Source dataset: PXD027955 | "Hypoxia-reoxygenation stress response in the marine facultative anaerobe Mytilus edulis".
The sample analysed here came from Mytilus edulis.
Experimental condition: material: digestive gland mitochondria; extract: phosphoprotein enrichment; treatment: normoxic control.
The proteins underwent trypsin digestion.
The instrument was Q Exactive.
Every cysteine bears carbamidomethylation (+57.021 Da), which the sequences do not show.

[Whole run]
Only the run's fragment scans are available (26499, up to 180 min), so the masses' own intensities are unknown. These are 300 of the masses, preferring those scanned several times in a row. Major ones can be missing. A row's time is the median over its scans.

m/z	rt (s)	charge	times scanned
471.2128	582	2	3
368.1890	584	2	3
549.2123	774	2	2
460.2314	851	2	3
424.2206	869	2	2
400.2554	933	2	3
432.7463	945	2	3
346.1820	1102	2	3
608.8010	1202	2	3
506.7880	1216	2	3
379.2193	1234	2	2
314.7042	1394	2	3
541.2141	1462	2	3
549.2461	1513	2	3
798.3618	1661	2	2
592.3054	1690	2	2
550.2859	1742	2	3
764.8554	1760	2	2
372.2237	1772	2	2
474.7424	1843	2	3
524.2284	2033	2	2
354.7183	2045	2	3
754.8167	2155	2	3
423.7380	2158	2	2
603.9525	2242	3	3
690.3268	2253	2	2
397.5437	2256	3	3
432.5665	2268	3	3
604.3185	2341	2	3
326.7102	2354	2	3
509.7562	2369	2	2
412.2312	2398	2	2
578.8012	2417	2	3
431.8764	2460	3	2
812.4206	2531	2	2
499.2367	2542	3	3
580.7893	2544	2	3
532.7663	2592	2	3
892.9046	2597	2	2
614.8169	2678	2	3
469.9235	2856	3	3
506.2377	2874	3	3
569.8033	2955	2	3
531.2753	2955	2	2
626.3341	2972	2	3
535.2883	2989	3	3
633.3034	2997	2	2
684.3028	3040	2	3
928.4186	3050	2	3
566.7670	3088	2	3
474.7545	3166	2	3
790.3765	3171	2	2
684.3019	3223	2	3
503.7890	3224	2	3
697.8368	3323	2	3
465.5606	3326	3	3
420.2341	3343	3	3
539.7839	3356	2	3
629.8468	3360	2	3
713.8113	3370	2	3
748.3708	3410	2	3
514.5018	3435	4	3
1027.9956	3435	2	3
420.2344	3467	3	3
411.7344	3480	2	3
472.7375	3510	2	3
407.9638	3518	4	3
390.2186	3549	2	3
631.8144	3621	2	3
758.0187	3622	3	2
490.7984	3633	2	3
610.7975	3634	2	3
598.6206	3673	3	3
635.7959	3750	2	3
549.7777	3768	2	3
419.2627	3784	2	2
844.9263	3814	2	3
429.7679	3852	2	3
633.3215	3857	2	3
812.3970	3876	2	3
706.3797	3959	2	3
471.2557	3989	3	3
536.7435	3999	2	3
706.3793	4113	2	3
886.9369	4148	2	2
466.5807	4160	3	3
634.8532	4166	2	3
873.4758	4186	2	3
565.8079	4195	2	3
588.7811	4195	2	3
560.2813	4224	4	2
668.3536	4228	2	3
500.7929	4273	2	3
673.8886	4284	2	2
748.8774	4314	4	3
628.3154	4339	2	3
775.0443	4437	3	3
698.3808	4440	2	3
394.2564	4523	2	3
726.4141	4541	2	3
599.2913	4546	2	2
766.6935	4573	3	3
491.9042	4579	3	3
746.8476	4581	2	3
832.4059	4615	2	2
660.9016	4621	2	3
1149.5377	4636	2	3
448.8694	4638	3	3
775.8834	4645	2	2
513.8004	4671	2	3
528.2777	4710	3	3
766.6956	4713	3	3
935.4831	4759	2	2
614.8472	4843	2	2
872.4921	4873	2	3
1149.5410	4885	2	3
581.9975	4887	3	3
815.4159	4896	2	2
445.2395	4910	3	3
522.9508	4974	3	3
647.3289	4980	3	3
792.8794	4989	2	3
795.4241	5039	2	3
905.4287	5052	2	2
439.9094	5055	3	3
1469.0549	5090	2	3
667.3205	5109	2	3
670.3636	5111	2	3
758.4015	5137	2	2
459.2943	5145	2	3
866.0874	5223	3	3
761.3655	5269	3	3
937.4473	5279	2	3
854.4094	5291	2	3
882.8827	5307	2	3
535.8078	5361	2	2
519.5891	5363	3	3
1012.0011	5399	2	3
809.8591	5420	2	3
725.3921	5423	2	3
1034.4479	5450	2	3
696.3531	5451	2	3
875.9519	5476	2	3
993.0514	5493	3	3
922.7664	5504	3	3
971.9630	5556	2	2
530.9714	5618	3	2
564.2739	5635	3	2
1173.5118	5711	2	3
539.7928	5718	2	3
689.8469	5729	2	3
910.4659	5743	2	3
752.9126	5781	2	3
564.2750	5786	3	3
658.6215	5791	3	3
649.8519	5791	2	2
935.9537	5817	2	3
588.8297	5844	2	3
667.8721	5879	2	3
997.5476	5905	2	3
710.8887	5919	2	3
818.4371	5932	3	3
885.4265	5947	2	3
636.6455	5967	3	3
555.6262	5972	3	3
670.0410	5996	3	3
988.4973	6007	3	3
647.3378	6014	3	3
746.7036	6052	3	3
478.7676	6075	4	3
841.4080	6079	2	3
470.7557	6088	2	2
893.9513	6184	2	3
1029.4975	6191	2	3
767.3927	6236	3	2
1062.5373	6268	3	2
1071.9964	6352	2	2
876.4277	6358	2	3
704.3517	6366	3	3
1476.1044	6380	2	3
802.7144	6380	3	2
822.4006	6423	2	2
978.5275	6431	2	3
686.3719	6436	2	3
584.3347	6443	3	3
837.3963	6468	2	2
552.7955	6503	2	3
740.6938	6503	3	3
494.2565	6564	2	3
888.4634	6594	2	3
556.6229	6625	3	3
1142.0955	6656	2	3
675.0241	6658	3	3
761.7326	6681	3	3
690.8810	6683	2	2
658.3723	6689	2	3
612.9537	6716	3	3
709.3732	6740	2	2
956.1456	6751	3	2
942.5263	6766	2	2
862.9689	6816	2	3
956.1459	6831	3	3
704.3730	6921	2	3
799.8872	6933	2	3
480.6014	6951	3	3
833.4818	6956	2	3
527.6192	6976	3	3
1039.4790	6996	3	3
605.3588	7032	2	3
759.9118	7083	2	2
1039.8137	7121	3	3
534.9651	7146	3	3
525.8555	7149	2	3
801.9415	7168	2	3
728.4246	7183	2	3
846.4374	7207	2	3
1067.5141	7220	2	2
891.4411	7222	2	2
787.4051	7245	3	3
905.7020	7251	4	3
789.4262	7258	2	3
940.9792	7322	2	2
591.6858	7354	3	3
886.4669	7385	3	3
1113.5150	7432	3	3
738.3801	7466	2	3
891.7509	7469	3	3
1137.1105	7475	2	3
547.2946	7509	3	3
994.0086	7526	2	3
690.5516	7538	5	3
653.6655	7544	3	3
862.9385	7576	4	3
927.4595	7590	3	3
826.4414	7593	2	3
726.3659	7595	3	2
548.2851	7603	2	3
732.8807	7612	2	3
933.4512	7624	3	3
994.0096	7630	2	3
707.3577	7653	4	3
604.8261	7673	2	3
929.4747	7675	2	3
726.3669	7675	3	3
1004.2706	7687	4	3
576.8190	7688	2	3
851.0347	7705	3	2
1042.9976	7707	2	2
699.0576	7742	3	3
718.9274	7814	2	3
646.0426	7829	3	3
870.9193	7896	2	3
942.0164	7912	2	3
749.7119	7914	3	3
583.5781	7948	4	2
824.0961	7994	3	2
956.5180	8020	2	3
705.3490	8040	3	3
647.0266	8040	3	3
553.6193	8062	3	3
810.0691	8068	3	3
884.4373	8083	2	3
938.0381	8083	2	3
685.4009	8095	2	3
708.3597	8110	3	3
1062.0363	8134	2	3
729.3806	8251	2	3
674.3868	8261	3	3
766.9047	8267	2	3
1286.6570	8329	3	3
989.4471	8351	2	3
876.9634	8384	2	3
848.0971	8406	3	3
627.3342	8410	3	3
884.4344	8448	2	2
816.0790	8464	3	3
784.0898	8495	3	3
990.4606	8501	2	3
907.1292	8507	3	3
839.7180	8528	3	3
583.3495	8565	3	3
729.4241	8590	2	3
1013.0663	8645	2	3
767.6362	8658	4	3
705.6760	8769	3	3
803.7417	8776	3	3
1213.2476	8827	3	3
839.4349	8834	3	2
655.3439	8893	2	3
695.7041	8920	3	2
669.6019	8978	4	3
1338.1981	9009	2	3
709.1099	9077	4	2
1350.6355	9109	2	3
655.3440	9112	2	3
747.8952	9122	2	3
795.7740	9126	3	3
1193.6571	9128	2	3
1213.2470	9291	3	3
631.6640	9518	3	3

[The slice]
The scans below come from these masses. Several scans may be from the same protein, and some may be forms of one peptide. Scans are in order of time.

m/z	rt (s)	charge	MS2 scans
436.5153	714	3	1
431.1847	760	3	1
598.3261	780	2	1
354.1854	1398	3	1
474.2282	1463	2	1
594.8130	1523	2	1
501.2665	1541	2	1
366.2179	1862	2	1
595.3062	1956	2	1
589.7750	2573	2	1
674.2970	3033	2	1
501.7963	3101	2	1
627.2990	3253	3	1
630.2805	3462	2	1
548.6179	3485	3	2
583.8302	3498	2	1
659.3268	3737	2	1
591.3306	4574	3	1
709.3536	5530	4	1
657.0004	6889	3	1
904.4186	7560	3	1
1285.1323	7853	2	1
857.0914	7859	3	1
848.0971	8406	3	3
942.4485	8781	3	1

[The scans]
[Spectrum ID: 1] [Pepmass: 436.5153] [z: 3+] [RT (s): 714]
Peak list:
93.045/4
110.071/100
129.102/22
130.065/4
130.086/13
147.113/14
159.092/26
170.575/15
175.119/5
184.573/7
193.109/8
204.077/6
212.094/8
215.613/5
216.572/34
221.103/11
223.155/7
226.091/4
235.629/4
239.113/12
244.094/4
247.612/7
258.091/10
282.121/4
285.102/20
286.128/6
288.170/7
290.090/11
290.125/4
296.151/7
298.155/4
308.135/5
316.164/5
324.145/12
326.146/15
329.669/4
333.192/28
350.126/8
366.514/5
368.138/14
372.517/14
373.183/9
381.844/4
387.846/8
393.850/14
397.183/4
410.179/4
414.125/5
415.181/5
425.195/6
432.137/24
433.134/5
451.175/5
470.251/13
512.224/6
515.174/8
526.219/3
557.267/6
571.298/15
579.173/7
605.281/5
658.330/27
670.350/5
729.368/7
Best candidate: HMM[Dioxidation]M[Oxidation]ASTHWK (prob. 50%); HM[Dioxidation]MM[Oxidation]ASTHWK (prob. 40%)
Localization is not certain.
Protein: Succinate dehydrogenase [ubiquinone] cytochrome b small subunit (MEDL_55971, A0A8S3UMG8)
Peak annotations (first sequence): 147.113 (y1 +K), 333.192 (y2 +W), 470.251 (y3 +H), 235.629 (y3++), 571.298 (y4 +T), 658.330 (y5 +S), 329.669 (y5++), 729.368 (y6 +A), 432.137 (b3 +HMM[Dioxidation]), 216.572 (b3++), 579.173 (b4 +M[Oxidation]), 290.090 (b4++), 129.102 (y1-H2O), 130.086 (y1-NH3), 316.164 (y2-NH3), 414.125 (b3-H2O), 515.174 (b4-CH4SO), 415.181 (precursor-CH4SO+++), 221.103 (int. TH-H2O), 239.113 (int. TH), 296.151 (int. HW-CO), 308.135 (int. STH-H2O), 324.145 (int. HW), 326.146 (int. STH), 397.183 (int. ASTH), 425.195 (int. THW), 512.224 (int. STHW), 110.071 (immonium H), 159.092 (immonium W)

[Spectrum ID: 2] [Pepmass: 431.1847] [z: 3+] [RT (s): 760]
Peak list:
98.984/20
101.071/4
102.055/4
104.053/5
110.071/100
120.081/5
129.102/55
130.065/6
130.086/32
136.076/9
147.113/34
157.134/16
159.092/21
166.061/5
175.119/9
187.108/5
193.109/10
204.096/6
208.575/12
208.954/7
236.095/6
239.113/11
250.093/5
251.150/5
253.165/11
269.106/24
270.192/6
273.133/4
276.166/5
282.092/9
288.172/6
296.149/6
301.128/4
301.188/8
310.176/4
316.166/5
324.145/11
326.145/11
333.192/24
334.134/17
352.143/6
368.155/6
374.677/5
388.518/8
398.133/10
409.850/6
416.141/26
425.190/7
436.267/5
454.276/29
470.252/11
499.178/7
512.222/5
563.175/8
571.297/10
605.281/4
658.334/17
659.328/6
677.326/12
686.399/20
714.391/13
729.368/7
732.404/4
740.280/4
Best candidate: HMM[Oxidation]M[Oxidation]ASTHWK (prob. 99%)
Protein: Succinate dehydrogenase [ubiquinone] cytochrome b small subunit (MEDL_55971, A0A8S3UMG8)
Peak annotations: 147.113 (y1 +K), 333.192 (y2 +W), 470.252 (y3 +H), 571.297 (y4 +T), 658.334 (y5 +S), 729.368 (y6 +A), 512.222 (y8++ +M[Oxidation]M[Oxidation]), 269.106 (b2 +HM), 416.141 (b3 +M[Oxidation]), 208.575 (b3++), 563.175 (b4 +M[Oxidation]), 282.092 (b4++), 129.102 (y1-H2O), 130.086 (y1-NH3), 316.166 (y2-NH3), 352.143 (b3-CH4SO), 398.133 (b3-H2O), 499.178 (b4-CH4SO), 409.850 (precursor-CH4SO+++), 239.113 (int. TH), 296.149 (int. HW-CO), 324.145 (int. HW), 326.145 (int. STH), 425.190 (int. THW), 104.053 (immonium M), 110.071 (immonium H), 159.092 (immonium W)

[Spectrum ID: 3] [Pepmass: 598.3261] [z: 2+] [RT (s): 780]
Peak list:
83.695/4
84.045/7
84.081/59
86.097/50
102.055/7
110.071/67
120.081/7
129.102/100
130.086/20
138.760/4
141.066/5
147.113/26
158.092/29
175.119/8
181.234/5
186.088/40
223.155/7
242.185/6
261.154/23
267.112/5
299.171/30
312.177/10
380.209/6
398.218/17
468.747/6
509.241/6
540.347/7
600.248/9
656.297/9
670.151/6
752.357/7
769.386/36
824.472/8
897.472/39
Best candidate: NALKIEEHNK (prob. 99%)
Protein: CTSL (MEDL_26167, A0A8S3RUK0)
Peak annotations: 147.113 (y1 +K), 261.154 (y2 +N), 398.218 (y3 +H), 656.297 (y5 +EE), 769.386 (y6 +I), 897.472 (y7 +K), 186.088 (b2 +NA), 299.171 (b3 +L), 540.347 (b5 +KI), 129.102 (y1-H2O), 130.086 (y1-NH3), 509.241 (y4-H2O), 752.357 (y6-NH3), 158.092 (a2), 242.185 (int. LK), 84.045 (immonium E-H2O), 84.081 (immonium K-NH3), 86.097 (immonium L/I), 102.055 (immonium E), 110.071 (immonium H)

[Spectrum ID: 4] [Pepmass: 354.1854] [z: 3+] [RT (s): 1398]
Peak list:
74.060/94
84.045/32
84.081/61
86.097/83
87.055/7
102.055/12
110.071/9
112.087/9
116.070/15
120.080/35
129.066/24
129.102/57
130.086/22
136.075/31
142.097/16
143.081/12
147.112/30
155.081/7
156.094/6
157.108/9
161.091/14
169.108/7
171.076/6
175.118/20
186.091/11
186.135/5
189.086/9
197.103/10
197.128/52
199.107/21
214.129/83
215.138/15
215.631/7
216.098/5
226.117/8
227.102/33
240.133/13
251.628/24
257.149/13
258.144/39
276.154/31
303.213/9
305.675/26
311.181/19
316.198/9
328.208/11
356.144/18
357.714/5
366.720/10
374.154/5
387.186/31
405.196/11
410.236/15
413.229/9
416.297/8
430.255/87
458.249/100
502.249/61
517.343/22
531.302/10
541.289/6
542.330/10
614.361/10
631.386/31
Best candidate: RGPFTPEEK (prob. 99%)
Protein: Succinate dehydrogenase [ubiquinone] cytochrome b small subunit (MEDL_55971, A0A8S3UMG8)
Peak annotations: 147.112 (y1 +K), 74.060 (y1++), 276.154 (y2 +E), 405.196 (y3 +E), 502.249 (y4 +P), 251.628 (y4++), 214.129 (b2 +RG), 311.181 (b3 +P), 156.094 (b3++), 458.249 (b4 +F), 129.102 (y1-H2O), 130.086 (y1-NH3), 258.144 (y2-H2O), 387.186 (y3-H2O), 197.103 (b2-NH3), 541.289 (b5-H2O), 186.135 (a2), 430.255 (a4), 155.081 (int. GP), 199.107 (int. TP), 227.102 (int. PE), 356.144 (int. PEE), 84.045 (immonium E-H2O), 84.081 (immonium K-NH3), 102.055 (immonium E), 112.087 (immonium R-NH3), 120.080 (immonium F)

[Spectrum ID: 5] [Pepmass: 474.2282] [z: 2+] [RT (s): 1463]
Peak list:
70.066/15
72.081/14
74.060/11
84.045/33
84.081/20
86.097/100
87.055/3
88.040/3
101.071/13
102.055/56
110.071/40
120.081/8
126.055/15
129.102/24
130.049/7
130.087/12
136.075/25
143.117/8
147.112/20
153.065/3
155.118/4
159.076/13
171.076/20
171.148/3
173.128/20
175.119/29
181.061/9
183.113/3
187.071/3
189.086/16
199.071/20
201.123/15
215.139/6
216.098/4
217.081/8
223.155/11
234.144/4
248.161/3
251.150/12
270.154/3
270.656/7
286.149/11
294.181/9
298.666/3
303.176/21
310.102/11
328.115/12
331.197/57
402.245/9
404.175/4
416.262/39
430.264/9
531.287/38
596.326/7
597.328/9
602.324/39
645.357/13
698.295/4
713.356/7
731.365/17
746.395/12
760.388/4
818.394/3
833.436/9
Best candidate: ESEADLQR (prob. 90%)
Protein: SEPT7 (MEDL_45425, A0A8S3TVI5)
Peak annotations: 175.119 (y1 +R), 303.176 (y2 +Q), 416.262 (y3 +L), 531.287 (y4 +D), 602.324 (y5 +A), 731.365 (y6 +E), 818.394 (y7 +S), 217.081 (b2 +ES), 286.149 (y2-NH3), 713.356 (y6-H2O), 199.071 (b2-H2O), 328.115 (b3-H2O), 102.055 (a1), 189.086 (a2), 159.076 (int. AD-CO), 187.071 (int. AD), 84.045 (immonium E-H2O), 86.097 (immonium L/I), 88.040 (immonium D), 101.071 (immonium Q)

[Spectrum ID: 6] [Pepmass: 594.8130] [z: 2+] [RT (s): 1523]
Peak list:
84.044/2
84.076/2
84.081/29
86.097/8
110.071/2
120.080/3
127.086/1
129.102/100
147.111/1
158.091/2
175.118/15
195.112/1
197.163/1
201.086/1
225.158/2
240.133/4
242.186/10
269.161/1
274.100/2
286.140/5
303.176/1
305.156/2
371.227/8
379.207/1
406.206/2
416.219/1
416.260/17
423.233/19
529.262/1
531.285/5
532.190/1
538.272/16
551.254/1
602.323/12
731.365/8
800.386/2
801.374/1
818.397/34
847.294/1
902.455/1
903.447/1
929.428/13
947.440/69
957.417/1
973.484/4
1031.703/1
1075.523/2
Compared with scan 5, this peptide measures about 241.17 Da heavier. Recurring here: that scan's y1, y2, y3, y4, y5, y6 and y7.
Best candidate: LKESEADLQR (prob. 99%)
Protein: SEPT7 (MEDL_45425, A0A8S3TVI5)
Peak annotations: 175.118 (y1 +R), 303.176 (y2 +Q), 416.260 (y3 +L), 531.285 (y4 +D), 602.323 (y5 +A), 731.365 (y6 +E), 818.397 (y7 +S), 947.440 (y8 +E), 538.272 (y9++ +K), 242.186 (b2 +LK), 371.227 (b3 +E), 158.091 (y1-NH3), 800.386 (y7-H2O), 801.374 (y7-NH3), 929.428 (y8-H2O), 529.262 (y9-H2O++), 225.158 (b2-NH3), 201.086 (int. EA), 84.044 (immonium E-H2O), 84.081 (immonium K-NH3), 86.097 (immonium L/I)

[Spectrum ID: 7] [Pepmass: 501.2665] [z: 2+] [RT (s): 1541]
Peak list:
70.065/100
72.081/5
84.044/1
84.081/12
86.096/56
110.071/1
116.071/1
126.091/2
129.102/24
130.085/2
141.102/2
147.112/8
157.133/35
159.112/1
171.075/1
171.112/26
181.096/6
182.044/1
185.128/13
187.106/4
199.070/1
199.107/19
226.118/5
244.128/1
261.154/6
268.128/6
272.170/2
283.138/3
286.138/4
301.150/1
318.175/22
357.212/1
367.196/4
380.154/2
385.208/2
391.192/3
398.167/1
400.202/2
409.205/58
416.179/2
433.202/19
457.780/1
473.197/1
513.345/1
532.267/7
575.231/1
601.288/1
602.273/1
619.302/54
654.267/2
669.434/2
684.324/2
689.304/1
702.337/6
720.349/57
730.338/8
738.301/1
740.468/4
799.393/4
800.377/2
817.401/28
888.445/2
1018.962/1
Best candidate: LAPTSVDGNK (prob. 99%)
Protein: SEPT7 (MEDL_45425, A0A8S3TVI5)
Peak annotations: 147.112 (y1 +K), 261.154 (y2 +N), 318.175 (y3 +G), 433.202 (y4 +D), 532.267 (y5 +V), 619.302 (y6 +S), 720.349 (y7 +T), 817.401 (y8 +P), 409.205 (y8++), 888.445 (y9 +A), 185.128 (b2 +LA), 129.102 (y1-H2O), 130.085 (y1-NH3), 244.128 (y2-NH3), 301.150 (y3-NH3), 416.179 (y4-NH3), 601.288 (y6-H2O), 602.273 (y6-NH3), 702.337 (y7-H2O), 799.393 (y8-H2O), 800.377 (y8-NH3), 400.202 (y8-H2O++), 157.133 (a2), 159.112 (int. SV-CO), 171.112 (int. PT-CO), 181.096 (int. PT-H2O), 187.106 (int. SV), 199.107 (int. PT), 268.128 (int. PTS-H2O), 286.138 (int. PTS), 385.208 (int. PTSV), 70.065 (immonium P), 72.081 (immonium V), 84.081 (immonium K-NH3), 86.096 (immonium L/I)

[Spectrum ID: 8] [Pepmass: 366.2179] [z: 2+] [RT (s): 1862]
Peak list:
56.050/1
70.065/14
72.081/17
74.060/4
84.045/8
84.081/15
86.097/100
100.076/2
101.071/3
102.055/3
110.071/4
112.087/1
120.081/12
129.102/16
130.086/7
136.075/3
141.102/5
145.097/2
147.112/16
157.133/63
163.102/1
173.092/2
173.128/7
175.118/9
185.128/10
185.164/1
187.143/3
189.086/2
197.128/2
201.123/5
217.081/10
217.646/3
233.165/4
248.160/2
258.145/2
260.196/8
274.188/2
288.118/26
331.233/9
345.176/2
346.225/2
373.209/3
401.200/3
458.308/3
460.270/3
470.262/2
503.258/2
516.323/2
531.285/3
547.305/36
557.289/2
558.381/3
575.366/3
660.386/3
Best candidate: ALSEALK (prob. 99%)
Protein: alanine--glyoxylate transaminase (MEDL_37906, A0A8S3T2C7)
Peak annotations: 147.112 (y1 +K), 260.196 (y2 +L), 331.233 (y3 +A), 460.270 (y4 +E), 547.305 (y5 +S), 660.386 (y6 +L), 185.128 (b2 +AL), 401.200 (b4 +SE), 129.102 (y1-H2O), 130.086 (y1-NH3), 157.133 (a2), 373.209 (a4), 173.128 (int. LS-CO), 189.086 (int. SE-CO), 201.123 (int. LS), 217.081 (int. SE), 288.118 (int. SEA), 84.045 (immonium E-H2O), 84.081 (immonium K-NH3), 86.097 (immonium L/I), 102.055 (immonium E)

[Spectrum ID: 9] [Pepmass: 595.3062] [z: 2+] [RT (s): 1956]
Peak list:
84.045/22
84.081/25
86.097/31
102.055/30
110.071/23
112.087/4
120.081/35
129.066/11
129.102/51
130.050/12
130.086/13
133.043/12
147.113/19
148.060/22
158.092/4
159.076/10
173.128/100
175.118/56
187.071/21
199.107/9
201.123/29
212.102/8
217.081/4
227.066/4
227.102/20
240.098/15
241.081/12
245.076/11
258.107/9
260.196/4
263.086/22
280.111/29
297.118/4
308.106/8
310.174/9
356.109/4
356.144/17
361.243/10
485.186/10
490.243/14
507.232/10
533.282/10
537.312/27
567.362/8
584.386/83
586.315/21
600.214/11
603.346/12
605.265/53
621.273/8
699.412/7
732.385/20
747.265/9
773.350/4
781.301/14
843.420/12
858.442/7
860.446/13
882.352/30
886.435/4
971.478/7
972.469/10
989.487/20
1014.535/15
Best candidate: SLEQENQTLK (prob. 99%)
Protein: GULP1 (MEDL_40030, A0A8S3T6E8)
Peak annotations: 147.113 (y1 +K), 260.196 (y2 +L), 361.243 (y3 +T), 603.346 (y5 +NQ), 732.385 (y6 +E), 860.446 (y7 +Q), 989.487 (y8 +E), 201.123 (b2 +SL), 129.102 (y1-H2O), 130.086 (y1-NH3), 586.315 (y5-NH3), 843.420 (y7-NH3), 971.478 (y8-H2O), 972.469 (y8-NH3), 173.128 (a2), 84.045 (immonium E-H2O), 84.081 (immonium K-NH3), 86.097 (immonium L/I), 102.055 (immonium E)

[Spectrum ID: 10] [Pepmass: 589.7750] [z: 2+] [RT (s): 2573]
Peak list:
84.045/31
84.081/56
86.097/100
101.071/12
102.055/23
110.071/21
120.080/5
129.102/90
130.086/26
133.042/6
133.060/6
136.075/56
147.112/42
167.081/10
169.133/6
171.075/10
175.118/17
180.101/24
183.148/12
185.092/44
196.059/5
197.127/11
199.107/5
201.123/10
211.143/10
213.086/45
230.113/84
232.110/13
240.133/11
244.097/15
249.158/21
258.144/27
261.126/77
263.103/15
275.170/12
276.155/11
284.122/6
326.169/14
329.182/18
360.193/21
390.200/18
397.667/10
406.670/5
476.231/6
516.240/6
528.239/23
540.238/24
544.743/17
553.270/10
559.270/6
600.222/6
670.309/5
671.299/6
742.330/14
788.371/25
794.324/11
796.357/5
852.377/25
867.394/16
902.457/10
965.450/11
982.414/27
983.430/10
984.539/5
Best candidate: DPLTQM[Oxidation]AEEK selected as M+1 (prob. 99%)
Protein: SEPT7 (MEDL_45425, A0A8S3TVI5)
Peak annotations: 147.112 (y1 +K), 276.155 (y2 +E), 476.231 (y4 +AE), 852.377 (y7 +TQM[Oxidation]), 965.450 (y8 +L), 213.086 (b2 +DP), 326.169 (b3 +L), 129.102 (y1-H2O), 130.086 (y1-NH3), 258.144 (y2-H2O), 559.270 (y5-CH4SO), 788.371 (y7-CH4SO), 185.092 (a2), 84.045 (immonium E-H2O), 84.081 (immonium K-NH3), 86.097 (immonium L/I), 101.071 (immonium Q), 102.055 (immonium E)

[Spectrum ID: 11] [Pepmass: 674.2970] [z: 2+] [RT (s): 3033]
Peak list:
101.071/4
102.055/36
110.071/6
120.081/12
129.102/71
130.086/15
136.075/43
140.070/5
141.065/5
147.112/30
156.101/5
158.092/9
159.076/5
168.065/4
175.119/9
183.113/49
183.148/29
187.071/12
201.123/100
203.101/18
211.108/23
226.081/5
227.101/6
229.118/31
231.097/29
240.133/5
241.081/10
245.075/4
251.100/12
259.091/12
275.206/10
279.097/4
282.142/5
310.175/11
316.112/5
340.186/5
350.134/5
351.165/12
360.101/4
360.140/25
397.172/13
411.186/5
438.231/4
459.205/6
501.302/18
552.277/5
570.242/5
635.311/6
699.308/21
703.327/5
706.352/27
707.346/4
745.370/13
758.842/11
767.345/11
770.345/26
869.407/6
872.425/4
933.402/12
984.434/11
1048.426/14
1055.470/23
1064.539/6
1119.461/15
Best candidate: EVADYAM[Oxidation]NQYK (prob. 99%)
Protein: alanine--glyoxylate transaminase (MEDL_37906, A0A8S3T2C7)
Peak annotations: 147.112 (y1 +K), 310.175 (y2 +Y), 438.231 (y3 +Q), 552.277 (y4 +N), 699.308 (y5 +M[Oxidation]), 770.345 (y6 +A), 933.402 (y7 +Y), 1048.426 (y8 +D), 1119.461 (y9 +A), 229.118 (b2 +EV), 129.102 (y1-H2O), 130.086 (y1-NH3), 635.311 (y5-CH4SO), 706.352 (y6-CH4SO), 869.407 (y7-CH4SO), 984.434 (y8-CH4SO), 1055.470 (y9-CH4SO), 211.108 (b2-H2O), 282.142 (b3-H2O), 397.172 (b4-H2O), 102.055 (a1), 201.123 (a2), 159.076 (int. AD-CO), 187.071 (int. AD), 251.100 (int. DY-CO), 279.097 (int. DY), 350.134 (int. ADY), 101.071 (immonium Q), 136.075 (immonium Y)

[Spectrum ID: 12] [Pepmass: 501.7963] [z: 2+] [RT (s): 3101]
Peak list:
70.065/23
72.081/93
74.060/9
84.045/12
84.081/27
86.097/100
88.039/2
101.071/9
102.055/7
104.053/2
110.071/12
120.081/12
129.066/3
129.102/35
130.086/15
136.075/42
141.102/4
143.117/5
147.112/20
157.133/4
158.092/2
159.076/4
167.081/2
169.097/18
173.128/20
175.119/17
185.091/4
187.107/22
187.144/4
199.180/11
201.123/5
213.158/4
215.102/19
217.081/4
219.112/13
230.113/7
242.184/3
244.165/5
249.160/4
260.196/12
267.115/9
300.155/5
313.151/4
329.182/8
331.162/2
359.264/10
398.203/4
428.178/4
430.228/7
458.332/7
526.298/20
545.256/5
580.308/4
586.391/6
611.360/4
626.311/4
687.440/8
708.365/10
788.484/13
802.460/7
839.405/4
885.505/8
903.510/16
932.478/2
Best candidate: VDTTQVVLK (prob. 99%)
Protein: SEPT7 (MEDL_45425, A0A8S3TVI5)
Peak annotations: 147.112 (y1 +K), 260.196 (y2 +L), 359.264 (y3 +V), 458.332 (y4 +V), 586.391 (y5 +Q), 687.440 (y6 +T), 788.484 (y7 +T), 903.510 (y8 +D), 215.102 (b2 +VD), 545.256 (b5 +TTQ), 129.102 (y1-H2O), 130.086 (y1-NH3), 242.184 (y2-H2O), 885.505 (y8-H2O), 626.311 (b6-H2O), 187.107 (a2), 213.158 (int. VL), 217.081 (int. DT), 230.113 (int. TQ), 313.151 (int. TTQ-H2O), 329.182 (int. TQV), 331.162 (int. TTQ), 430.228 (int. TTQV), 72.081 (immonium V), 74.060 (immonium T), 84.045 (immonium Q-NH3), 84.081 (immonium K-NH3), 86.097 (immonium L/I), 88.039 (immonium D), 101.071 (immonium Q)

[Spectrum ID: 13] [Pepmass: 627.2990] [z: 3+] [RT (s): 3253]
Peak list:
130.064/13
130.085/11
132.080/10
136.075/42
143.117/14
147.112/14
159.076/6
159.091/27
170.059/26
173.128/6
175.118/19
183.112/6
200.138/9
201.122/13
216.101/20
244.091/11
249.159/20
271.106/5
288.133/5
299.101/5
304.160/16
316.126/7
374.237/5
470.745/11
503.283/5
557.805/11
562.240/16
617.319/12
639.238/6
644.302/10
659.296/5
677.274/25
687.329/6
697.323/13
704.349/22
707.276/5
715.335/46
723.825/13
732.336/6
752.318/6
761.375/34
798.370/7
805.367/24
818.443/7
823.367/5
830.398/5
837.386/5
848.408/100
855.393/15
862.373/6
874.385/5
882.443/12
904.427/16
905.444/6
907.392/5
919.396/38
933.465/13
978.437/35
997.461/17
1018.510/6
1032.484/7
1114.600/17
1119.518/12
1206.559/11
Best candidate: KAWEEAM[Oxidation]GLSGSNENIK (prob. 99%)
Protein: SEPT7 (MEDL_45425, A0A8S3TVI5)
Peak annotations: 147.112 (y1 +K), 374.237 (y3 +NI), 503.283 (y4 +E), 617.319 (y5 +N), 704.349 (y6 +S), 761.375 (y7 +G), 848.408 (y8 +S), 1018.510 (y10 +GL), 200.138 (b2 +KA), 644.302 (b5 +WEE), 715.335 (b6 +A), 862.373 (b7 +M[Oxidation]), 919.396 (b8 +G), 1032.484 (b9 +L), 1119.518 (b10 +S), 130.085 (y1-NH3), 687.329 (y6-NH3), 830.398 (y8-H2O), 183.112 (b2-NH3), 697.323 (b6-H2O), 798.370 (b7-CH4SO), 855.393 (b8-CH4SO), 173.128 (int. LS-CO), 201.122 (int. LS), 244.091 (int. NE), 288.133 (int. WE-CO), 316.126 (int. WE), 159.091 (immonium W)

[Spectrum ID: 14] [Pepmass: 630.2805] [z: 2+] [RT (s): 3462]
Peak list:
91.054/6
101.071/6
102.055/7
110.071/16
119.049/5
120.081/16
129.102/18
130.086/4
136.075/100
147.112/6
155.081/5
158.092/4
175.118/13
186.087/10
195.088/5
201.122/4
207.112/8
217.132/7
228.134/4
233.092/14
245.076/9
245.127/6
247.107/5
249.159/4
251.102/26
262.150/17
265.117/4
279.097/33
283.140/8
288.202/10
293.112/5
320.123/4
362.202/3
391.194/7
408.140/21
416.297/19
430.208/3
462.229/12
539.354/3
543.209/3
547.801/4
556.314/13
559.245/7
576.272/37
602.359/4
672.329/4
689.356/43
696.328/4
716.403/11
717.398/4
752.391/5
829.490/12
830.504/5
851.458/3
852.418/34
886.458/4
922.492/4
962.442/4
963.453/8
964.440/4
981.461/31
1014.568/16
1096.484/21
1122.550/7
Best candidate: YDEYLNAESR (prob. 99%)
Protein: SEPT7 (MEDL_45425, A0A8S3TVI5)
Peak annotations: 175.118 (y1 +R), 262.150 (y2 +S), 391.194 (y3 +E), 462.229 (y4 +A), 576.272 (y5 +N), 689.356 (y6 +L), 852.418 (y7 +Y), 981.461 (y8 +E), 1096.484 (y9 +D), 279.097 (b2 +YD), 408.140 (b3 +E), 158.092 (y1-NH3), 559.245 (y5-NH3), 672.329 (y6-NH3), 963.453 (y8-H2O), 964.440 (y8-NH3), 251.102 (a2), 186.087 (int. NA), 228.134 (int. LN), 245.076 (int. DE), 265.117 (int. EY-CO), 293.112 (int. EY), 102.055 (immonium E), 136.075 (immonium Y)
Likely co-fragmented peptide: FPGQLNADLRK (2+, m/z 629.85): 147.112 (y1), 245.127 (b2), 416.297 (y3), 430.208 (b4), 602.359 (y5), 716.403 (y6), 829.490 (y7), 1014.568 (y9)

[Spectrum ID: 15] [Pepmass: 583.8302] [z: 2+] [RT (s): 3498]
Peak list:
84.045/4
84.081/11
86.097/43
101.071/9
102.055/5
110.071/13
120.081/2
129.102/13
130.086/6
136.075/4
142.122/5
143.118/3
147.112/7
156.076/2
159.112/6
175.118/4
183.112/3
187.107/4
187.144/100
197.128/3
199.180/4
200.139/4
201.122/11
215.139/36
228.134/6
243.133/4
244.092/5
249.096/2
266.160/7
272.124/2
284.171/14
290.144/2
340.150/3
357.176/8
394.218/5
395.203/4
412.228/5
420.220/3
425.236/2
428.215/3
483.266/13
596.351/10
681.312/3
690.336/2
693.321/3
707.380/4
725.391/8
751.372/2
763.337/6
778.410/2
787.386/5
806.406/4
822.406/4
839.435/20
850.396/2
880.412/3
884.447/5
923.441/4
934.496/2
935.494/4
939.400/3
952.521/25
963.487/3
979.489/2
Best candidate: TILNEIAQHK (prob. 99%)
Protein: SEPT7 (MEDL_45425, A0A8S3TVI5)
Peak annotations: 147.112 (y1 +K), 284.171 (y2 +H), 412.228 (y3 +Q), 483.266 (y4 +A), 596.351 (y5 +I), 725.391 (y6 +E), 839.435 (y7 +N), 420.220 (y7++), 952.521 (y8 +L), 215.139 (b2 +TI), 129.102 (y1-H2O), 130.086 (y1-NH3), 266.160 (y2-H2O), 394.218 (y3-H2O), 395.203 (y3-NH3), 707.380 (y6-H2O), 822.406 (y7-NH3), 935.494 (y8-NH3), 197.128 (b2-H2O), 425.236 (b4-NH3), 187.144 (a2), 200.139 (int. LN-CO), 228.134 (int. LN), 243.133 (int. EI), 244.092 (int. NE), 357.176 (int. LNE), 428.215 (int. NEIA), 84.045 (immonium E-H2O), 84.081 (immonium K-NH3), 86.097 (immonium L/I), 101.071 (immonium Q), 102.055 (immonium E), 110.071 (immonium H)

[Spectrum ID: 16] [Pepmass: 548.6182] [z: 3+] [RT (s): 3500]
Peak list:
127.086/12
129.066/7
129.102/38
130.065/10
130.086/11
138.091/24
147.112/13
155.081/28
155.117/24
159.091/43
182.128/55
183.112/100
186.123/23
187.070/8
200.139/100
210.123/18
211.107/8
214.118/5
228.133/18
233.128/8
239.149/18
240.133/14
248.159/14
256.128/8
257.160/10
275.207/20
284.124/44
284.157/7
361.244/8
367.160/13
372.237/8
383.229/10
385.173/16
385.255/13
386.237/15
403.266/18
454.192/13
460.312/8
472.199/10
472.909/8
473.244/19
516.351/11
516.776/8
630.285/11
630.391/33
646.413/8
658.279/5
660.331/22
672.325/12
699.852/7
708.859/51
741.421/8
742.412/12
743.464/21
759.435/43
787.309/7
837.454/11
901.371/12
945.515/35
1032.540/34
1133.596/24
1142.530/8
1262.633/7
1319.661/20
Best candidate: no confident match

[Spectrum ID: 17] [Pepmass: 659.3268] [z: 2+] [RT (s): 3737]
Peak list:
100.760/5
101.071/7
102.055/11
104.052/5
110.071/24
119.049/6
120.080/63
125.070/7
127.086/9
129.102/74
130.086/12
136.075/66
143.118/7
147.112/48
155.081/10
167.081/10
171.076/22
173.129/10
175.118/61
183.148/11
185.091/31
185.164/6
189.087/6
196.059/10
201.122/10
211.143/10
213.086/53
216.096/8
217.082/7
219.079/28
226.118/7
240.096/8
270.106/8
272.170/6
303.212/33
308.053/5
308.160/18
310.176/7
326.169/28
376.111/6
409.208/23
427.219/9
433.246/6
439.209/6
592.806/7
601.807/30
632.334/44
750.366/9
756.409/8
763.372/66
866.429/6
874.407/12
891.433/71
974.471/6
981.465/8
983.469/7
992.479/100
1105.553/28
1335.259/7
Best candidate: DPLTQMAEEKR (prob. 99%)
Protein: SEPT7 (MEDL_45425, A0A8S3TVI5)
Peak annotations: 175.118 (y1 +R), 303.212 (y2 +K), 632.334 (y5 +AEE), 763.372 (y6 +M), 891.433 (y7 +Q), 992.479 (y8 +T), 1105.553 (y9 +L), 601.807 (y10++ +P), 213.086 (b2 +DP), 326.169 (b3 +L), 427.219 (b4 +T), 874.407 (y7-NH3), 974.471 (y8-H2O), 592.806 (y10-H2O++), 308.160 (b3-H2O), 409.208 (b4-H2O), 185.091 (a2), 183.148 (int. PL-CO), 211.143 (int. PL), 101.071 (immonium Q), 102.055 (immonium E), 104.052 (immonium M)

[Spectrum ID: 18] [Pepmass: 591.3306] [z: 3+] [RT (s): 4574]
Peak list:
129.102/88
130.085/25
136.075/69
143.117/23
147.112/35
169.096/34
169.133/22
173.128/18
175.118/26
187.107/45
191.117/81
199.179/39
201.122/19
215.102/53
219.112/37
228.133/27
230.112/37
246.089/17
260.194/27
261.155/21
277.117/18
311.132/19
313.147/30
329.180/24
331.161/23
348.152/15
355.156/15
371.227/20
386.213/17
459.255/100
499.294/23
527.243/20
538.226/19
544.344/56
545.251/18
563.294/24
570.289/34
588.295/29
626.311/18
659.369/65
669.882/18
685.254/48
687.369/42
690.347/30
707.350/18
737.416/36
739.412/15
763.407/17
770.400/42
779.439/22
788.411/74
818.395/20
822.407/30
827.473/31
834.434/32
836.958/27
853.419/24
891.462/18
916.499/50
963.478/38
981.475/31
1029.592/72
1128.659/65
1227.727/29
Compared with scan 12, the neutral mass is about 769.39 Da heavier. Shared peaks include scan 12's b2, b5, y1 and y2. Shifted by that mass: that scan's y3 to 1128.659 (y10 here), y4 to 1227.727 (y11 here).
Best candidate: VDTTQVVLKEN[Deamidated]GVQLK (prob. 99%)
Protein: SEPT7 (MEDL_45425, A0A8S3TVI5)
Peak annotations: 147.112 (y1 +K), 260.194 (y2 +L), 544.344 (y5 +GVQ), 659.369 (y6 +N[Deamidated]), 788.411 (y7 +E), 916.499 (y8 +K), 1029.592 (y9 +L), 1128.659 (y10 +V), 1227.727 (y11 +V), 779.439 (y14++ +TTQ), 836.958 (y15++ +D), 215.102 (b2 +VD), 545.251 (b5 +TTQ), 129.102 (y1-H2O), 130.085 (y1-NH3), 371.227 (y3-NH3), 770.400 (y7-H2O), 669.882 (y12-NH3++), 527.243 (b5-H2O), 626.311 (b6-H2O), 187.107 (a2), 313.147 (int. TTQ-H2O), 329.180 (int. TQV), 331.161 (int. TTQ)

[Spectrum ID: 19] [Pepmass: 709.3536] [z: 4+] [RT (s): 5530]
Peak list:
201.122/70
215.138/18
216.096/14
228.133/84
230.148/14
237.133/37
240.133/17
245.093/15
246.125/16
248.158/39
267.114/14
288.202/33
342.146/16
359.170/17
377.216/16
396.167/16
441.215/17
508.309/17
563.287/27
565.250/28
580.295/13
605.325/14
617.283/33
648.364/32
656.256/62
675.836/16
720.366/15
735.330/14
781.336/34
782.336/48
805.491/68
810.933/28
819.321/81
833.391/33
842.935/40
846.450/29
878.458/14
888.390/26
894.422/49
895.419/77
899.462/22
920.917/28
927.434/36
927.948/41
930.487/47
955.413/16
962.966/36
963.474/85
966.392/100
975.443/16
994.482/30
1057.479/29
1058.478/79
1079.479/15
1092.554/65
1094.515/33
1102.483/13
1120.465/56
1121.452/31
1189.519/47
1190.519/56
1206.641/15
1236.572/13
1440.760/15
Best candidate: VHVCCYFIAPTGHGLKPLDVEFM[Oxidation]K (prob. 90%)
Protein: SEPT7 (MEDL_45425, A0A8S3TVI5)
Peak annotations: 441.215 (y3 +FM[Oxidation]K), 994.482 (y8), 842.935 (y15++), 878.458 (y16++ +A), 237.133 (b2 +VH), 656.256 (b5 +VCC), 819.321 (b6 +Y), 966.392 (b7 +F), 1079.479 (b8 +I), 230.148 (y2-CH4SO), 377.216 (y3-CH4SO), 605.325 (y5-CH4SO), 930.487 (y8-CH4SO), 810.933 (y15-CH4SO++), 846.450 (y16-CH4SO++)

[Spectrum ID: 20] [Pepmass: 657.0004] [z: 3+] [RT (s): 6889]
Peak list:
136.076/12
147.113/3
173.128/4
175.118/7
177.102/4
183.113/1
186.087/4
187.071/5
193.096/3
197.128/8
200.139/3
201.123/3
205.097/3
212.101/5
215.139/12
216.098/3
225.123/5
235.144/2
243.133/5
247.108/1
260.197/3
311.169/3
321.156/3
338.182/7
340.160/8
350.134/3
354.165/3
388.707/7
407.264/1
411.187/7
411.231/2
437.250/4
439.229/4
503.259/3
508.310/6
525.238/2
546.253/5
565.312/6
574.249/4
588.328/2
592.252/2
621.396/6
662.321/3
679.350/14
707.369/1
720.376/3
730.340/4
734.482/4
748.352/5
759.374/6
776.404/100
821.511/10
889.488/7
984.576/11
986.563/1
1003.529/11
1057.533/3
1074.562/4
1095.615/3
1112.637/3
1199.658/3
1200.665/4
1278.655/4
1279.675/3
Best candidate: ELEGYVGFANLPNQVYR (prob. 99%)
Protein: SEPT7 (MEDL_45425, A0A8S3TVI5)
Peak annotations: 175.118 (y1 +R), 338.182 (y2 +Y), 437.250 (y3 +V), 565.312 (y4 +Q), 679.350 (y5 +N), 776.404 (y6 +P), 388.707 (y6++), 889.488 (y7 +L), 1003.529 (y8 +N), 1074.562 (y9 +A), 1278.655 (y11 +GF), 243.133 (b2 +EL), 748.352 (b7), 321.156 (y2-NH3), 662.321 (y5-NH3), 759.374 (y6-NH3), 1057.533 (y9-NH3), 225.123 (b2-H2O), 354.165 (b3-H2O), 411.187 (b4-H2O), 574.249 (b5-H2O), 730.340 (b7-H2O), 215.139 (a2), 177.102 (int. GF-CO), 186.087 (int. AN), 187.071 (int. EG), 205.097 (int. GF), 212.101 (int. PN), 340.160 (int. PNQ), 350.134 (int. EGY), 439.229 (int. NLPN), 136.076 (immonium Y)

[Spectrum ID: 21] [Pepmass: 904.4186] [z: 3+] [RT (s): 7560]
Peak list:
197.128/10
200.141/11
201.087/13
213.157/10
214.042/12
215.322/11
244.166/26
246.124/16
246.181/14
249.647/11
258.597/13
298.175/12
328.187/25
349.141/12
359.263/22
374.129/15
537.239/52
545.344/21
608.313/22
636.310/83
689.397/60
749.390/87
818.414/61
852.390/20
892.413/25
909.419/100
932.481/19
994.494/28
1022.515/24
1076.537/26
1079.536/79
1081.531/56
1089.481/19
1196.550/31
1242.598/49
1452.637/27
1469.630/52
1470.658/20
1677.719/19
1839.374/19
Best candidate: NLDHGVLCIGYGTDDSGNDYWLVK (prob. 99%)
Protein: CTSL (MEDL_26167, A0A8S3RUK0)
Peak annotations: 246.181 (y2 +VK), 359.263 (y3 +L), 545.344 (y4 +W), 994.494 (y8), 1081.531 (y9 +S), 1196.550 (y10 +D), 1469.630 (y13 +GTD), 537.239 (b5), 636.310 (b6 +V), 749.390 (b7 +L), 909.419 (b8 +C), 1022.515 (b9 +I), 1079.536 (b10 +G), 1242.598 (b11 +Y), 1452.637 (y13-NH3), 892.413 (b8-NH3), 200.141 (a2), 608.313 (a6), 213.157 (int. VL), 374.129 (int. DSGN)

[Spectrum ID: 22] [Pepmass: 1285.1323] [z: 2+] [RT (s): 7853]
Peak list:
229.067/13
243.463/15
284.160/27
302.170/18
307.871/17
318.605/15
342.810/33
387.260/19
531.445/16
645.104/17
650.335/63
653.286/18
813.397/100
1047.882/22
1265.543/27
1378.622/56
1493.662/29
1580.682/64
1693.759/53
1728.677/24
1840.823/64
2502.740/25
Best candidate: STLINSLFLSDLYSSDYPGPSHR (prob. 90%)
Protein: SEPT7 (MEDL_45425, A0A8S3TVI5)
Peak annotations: 650.335 (y6), 813.397 (y7 +Y), 1265.543 (y11), 1378.622 (y12 +L), 1493.662 (y13 +D), 1580.682 (y14 +S), 1693.759 (y15 +L), 1840.823 (y16 +F), 302.170 (b3 +STL), 284.160 (b3-H2O)

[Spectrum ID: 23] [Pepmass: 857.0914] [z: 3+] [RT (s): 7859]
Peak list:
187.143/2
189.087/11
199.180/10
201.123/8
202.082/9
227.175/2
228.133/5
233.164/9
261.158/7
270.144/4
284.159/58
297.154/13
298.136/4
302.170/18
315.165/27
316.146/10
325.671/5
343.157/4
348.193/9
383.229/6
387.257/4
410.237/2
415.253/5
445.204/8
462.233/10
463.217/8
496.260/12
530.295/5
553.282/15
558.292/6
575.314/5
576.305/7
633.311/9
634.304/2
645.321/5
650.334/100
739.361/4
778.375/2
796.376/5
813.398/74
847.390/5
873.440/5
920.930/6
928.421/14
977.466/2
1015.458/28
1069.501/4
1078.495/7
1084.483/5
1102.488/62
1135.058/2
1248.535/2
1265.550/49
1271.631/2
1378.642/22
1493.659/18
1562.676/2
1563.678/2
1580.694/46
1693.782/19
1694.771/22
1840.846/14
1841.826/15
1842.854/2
The same neutral mass as scan 22, in a different charge state and at about the same time. The peaks in common include scan 22's y6, y7, y11, y12, y13, y14, y15 and y16.
Best candidate: STLINSLFLSDLYSSDYPGPSHR (prob. 99%)
Protein: SEPT7 (MEDL_45425, A0A8S3TVI5)
Peak annotations: 496.260 (y4), 553.282 (y5 +G), 650.334 (y6 +P), 325.671 (y6++), 813.398 (y7 +Y), 928.421 (y8 +D), 1015.458 (y9 +S), 1102.488 (y10 +S), 1265.550 (y11 +Y), 1378.642 (y12 +L), 1493.659 (y13 +D), 1580.694 (y14 +S), 1693.782 (y15 +L), 847.390 (y15++), 1840.846 (y16 +F), 920.930 (y16++), 977.466 (y17++ +L), 189.087 (b2 +ST), 302.170 (b3 +L), 415.253 (b4 +I), 633.311 (y6-NH3), 796.376 (y7-NH3), 1084.483 (y10-H2O), 1248.535 (y11-NH3), 1562.676 (y14-H2O), 1563.678 (y14-NH3), 1069.501 (y19-NH3++), 284.159 (b3-H2O), 387.257 (a4), 199.180 (int. LI-CO), 201.123 (int. SL), 202.082 (int. NS), 227.175 (int. LI), 228.133 (int. IN), 233.164 (int. LF-CO), 261.158 (int. LF), 297.154 (int. INS-H2O), 315.165 (int. INS), 348.193 (int. SLF), 462.233 (int. NSLF), 463.217 (int. FLSD)

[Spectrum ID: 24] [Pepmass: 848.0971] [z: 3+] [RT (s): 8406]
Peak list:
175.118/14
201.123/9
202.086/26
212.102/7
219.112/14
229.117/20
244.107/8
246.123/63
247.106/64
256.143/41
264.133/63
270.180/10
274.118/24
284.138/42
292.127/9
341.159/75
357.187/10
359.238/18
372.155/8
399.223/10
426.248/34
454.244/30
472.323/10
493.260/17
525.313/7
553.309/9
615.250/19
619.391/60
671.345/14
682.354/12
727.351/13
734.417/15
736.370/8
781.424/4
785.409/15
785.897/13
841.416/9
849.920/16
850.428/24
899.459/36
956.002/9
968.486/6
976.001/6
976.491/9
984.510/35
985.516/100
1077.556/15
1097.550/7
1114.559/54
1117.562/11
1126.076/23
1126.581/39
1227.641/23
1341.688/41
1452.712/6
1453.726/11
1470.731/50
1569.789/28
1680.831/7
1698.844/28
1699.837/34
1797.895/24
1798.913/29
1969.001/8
Best candidate: QYPWGIVEVENLEHNDFIALR (prob. 99%)
Protein: SEPT7 (MEDL_45425, A0A8S3TVI5)
Peak annotations: 175.118 (y1 +R), 359.238 (y3 +AL), 472.323 (y4 +I), 619.391 (y5 +F), 734.417 (y6 +D), 985.516 (y8 +HN), 493.260 (y8++), 1114.559 (y9 +E), 1227.641 (y10 +L), 1341.688 (y11 +N), 671.345 (y11++), 1470.731 (y12 +E), 1569.789 (y13 +V), 785.409 (y13++), 1698.844 (y14 +E), 849.920 (y14++), 1797.895 (y15 +V), 899.459 (y15++), 956.002 (y16++ +I), 984.510 (y17++ +G), 1077.556 (y18++ +W), 1126.076 (y19++ +P), 292.127 (b2 +QY), 968.486 (y8-NH3), 1452.712 (y12-H2O), 1680.831 (y14-H2O), 841.416 (y14-NH3++), 976.001 (y17-NH3++), 1117.562 (y19-NH3++), 274.118 (b2-H2O), 372.155 (b3-NH3), 615.250 (b5-NH3), 727.351 (b6-H2O), 264.133 (a2), 201.123 (int. VE-CO), 229.117 (int. VE), 244.107 (int. WG), 256.143 (int. PW-CO), 270.180 (int. GIV), 284.138 (int. PW), 341.159 (int. PWG), 399.223 (int. GIVE), 454.244 (int. PWGI), 553.309 (int. PWGIV), 682.354 (int. PWGIVE), 850.428 (y14++ iso1), 1126.581 (y19++ iso1), 1699.837 (y14 iso1), 1798.913 (y15 iso1)

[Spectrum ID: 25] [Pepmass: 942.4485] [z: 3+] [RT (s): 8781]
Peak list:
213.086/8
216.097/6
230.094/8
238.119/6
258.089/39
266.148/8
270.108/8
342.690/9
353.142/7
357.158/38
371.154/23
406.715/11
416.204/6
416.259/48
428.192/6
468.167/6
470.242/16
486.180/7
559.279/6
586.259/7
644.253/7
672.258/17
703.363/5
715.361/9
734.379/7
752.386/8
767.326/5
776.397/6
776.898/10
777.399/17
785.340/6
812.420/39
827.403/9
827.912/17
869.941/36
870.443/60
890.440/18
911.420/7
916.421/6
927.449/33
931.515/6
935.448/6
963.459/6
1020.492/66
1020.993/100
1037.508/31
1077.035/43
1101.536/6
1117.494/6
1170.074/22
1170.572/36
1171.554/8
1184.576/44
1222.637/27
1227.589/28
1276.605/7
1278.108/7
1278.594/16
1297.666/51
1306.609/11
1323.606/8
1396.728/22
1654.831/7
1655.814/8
Best candidate: DPGTDWIWDWSSRPEALPPSDLGAR selected as M+1 (prob. 99%)
Protein: BNIP3 (MEDL_51169, A0A8S3U989)
Peak annotations: 416.259 (y4), 266.148 (y5++ +D), 715.361 (y7 +PS), 812.420 (y8 +P), 406.715 (y8++), 1222.637 (y12), 776.898 (y15++ +SSR), 869.941 (y16++ +W), 927.449 (y17++ +D), 1020.492 (y18++ +W), 1077.035 (y19++ +I), 1170.074 (y20++ +W), 1227.589 (y21++ +D), 1278.108 (y22++ +T), 1306.609 (y23++ +G), 213.086 (b2 +DP), 270.108 (b3 +G), 371.154 (b4 +T), 486.180 (b5 +D), 672.258 (b6 +W), 785.340 (b7 +I), 353.142 (b4-H2O), 468.167 (b5-H2O), 767.326 (b7-H2O), 777.399 (y15++ iso1), 870.443 (y16++ iso1), 1020.993 (y18++ iso1), 1170.572 (y20++ iso1)

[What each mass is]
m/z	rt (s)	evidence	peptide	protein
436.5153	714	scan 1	HMM[Dioxidation]M[Oxidation]ASTHWK (site uncertain)	Succinate dehydrogenase [ubiquinone] cytochrome b small subunit (A0A8S3UMG8)
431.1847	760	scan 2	HMM[Oxidation]M[Oxidation]ASTHWK	Succinate dehydrogenase [ubiquinone] cytochrome b small subunit (A0A8S3UMG8)
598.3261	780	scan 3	NALKIEEHNK	CTSL (A0A8S3RUK0)
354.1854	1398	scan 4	RGPFTPEEK	Succinate dehydrogenase [ubiquinone] cytochrome b small subunit (A0A8S3UMG8)
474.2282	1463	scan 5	ESEADLQR	SEPT7 (A0A8S3TVI5)
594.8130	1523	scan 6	LKESEADLQR	SEPT7 (A0A8S3TVI5)
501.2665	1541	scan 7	LAPTSVDGNK	SEPT7 (A0A8S3TVI5)
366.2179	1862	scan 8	ALSEALK	alanine--glyoxylate transaminase (A0A8S3T2C7)
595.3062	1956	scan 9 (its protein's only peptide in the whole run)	SLEQENQTLK	GULP1 (A0A8S3T6E8) (rests on one peptide)
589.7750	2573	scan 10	DPLTQM[Oxidation]AEEK selected as M+1	SEPT7 (A0A8S3TVI5)
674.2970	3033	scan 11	EVADYAM[Oxidation]NQYK	alanine--glyoxylate transaminase (A0A8S3T2C7)
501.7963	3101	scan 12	VDTTQVVLK	SEPT7 (A0A8S3TVI5)
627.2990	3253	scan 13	KAWEEAM[Oxidation]GLSGSNENIK	SEPT7 (A0A8S3TVI5)
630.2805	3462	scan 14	YDEYLNAESR	SEPT7 (A0A8S3TVI5)
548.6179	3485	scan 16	unknown	-
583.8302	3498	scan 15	TILNEIAQHK	SEPT7 (A0A8S3TVI5)
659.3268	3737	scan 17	DPLTQMAEEKR	SEPT7 (A0A8S3TVI5)
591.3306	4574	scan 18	VDTTQVVLKEN[Deamidated]GVQLK	SEPT7 (A0A8S3TVI5)
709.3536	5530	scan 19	VHVCCYFIAPTGHGLKPLDVEFM[Oxidation]K	SEPT7 (A0A8S3TVI5)
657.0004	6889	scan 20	ELEGYVGFANLPNQVYR	SEPT7 (A0A8S3TVI5)
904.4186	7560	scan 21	NLDHGVLCIGYGTDDSGNDYWLVK	CTSL (A0A8S3RUK0)
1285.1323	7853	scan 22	STLINSLFLSDLYSSDYPGPSHR	SEPT7 (A0A8S3TVI5)
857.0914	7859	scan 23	STLINSLFLSDLYSSDYPGPSHR	SEPT7 (A0A8S3TVI5)
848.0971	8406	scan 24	QYPWGIVEVENLEHNDFIALR	SEPT7 (A0A8S3TVI5)
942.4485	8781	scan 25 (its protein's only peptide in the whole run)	DPGTDWIWDWSSRPEALPPSDLGAR selected as M+1	BNIP3 (A0A8S3U989) (rests on one peptide)

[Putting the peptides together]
- Scans 1, 2 and 4: 2 peptides of Succinate dehydrogenase [ubiquinone] cytochrome b small subunit (MEDL_55971, A0A8S3UMG8). These scans cover residues 55-63 and 67-76 of its 166 residues.
- Scans 3 and 21: 2 peptides of CTSL (MEDL_26167, A0A8S3RUK0). These scans cover residues 48-57 and 234-257 of its 285 residues.
- Scans 5, 6, 7, 10, 12, 13, 14, 15, 17, 18, 19, 20, 22, 23 and 24: 14 peptides of SEPT7 (MEDL_45425, A0A8S3TVI5). These scans cover residues 217-233, 255-277, 284-299, 329-338, 349-372, 401-410, 457-477, 505-514, 523-533, 561-570 and 598-614 of its 625 residues.
- Scans 8 and 11: 2 peptides of alanine--glyoxylate transaminase (MEDL_37906, A0A8S3T2C7). These scans cover residues 218-228 and 263-269 of its 277 residues.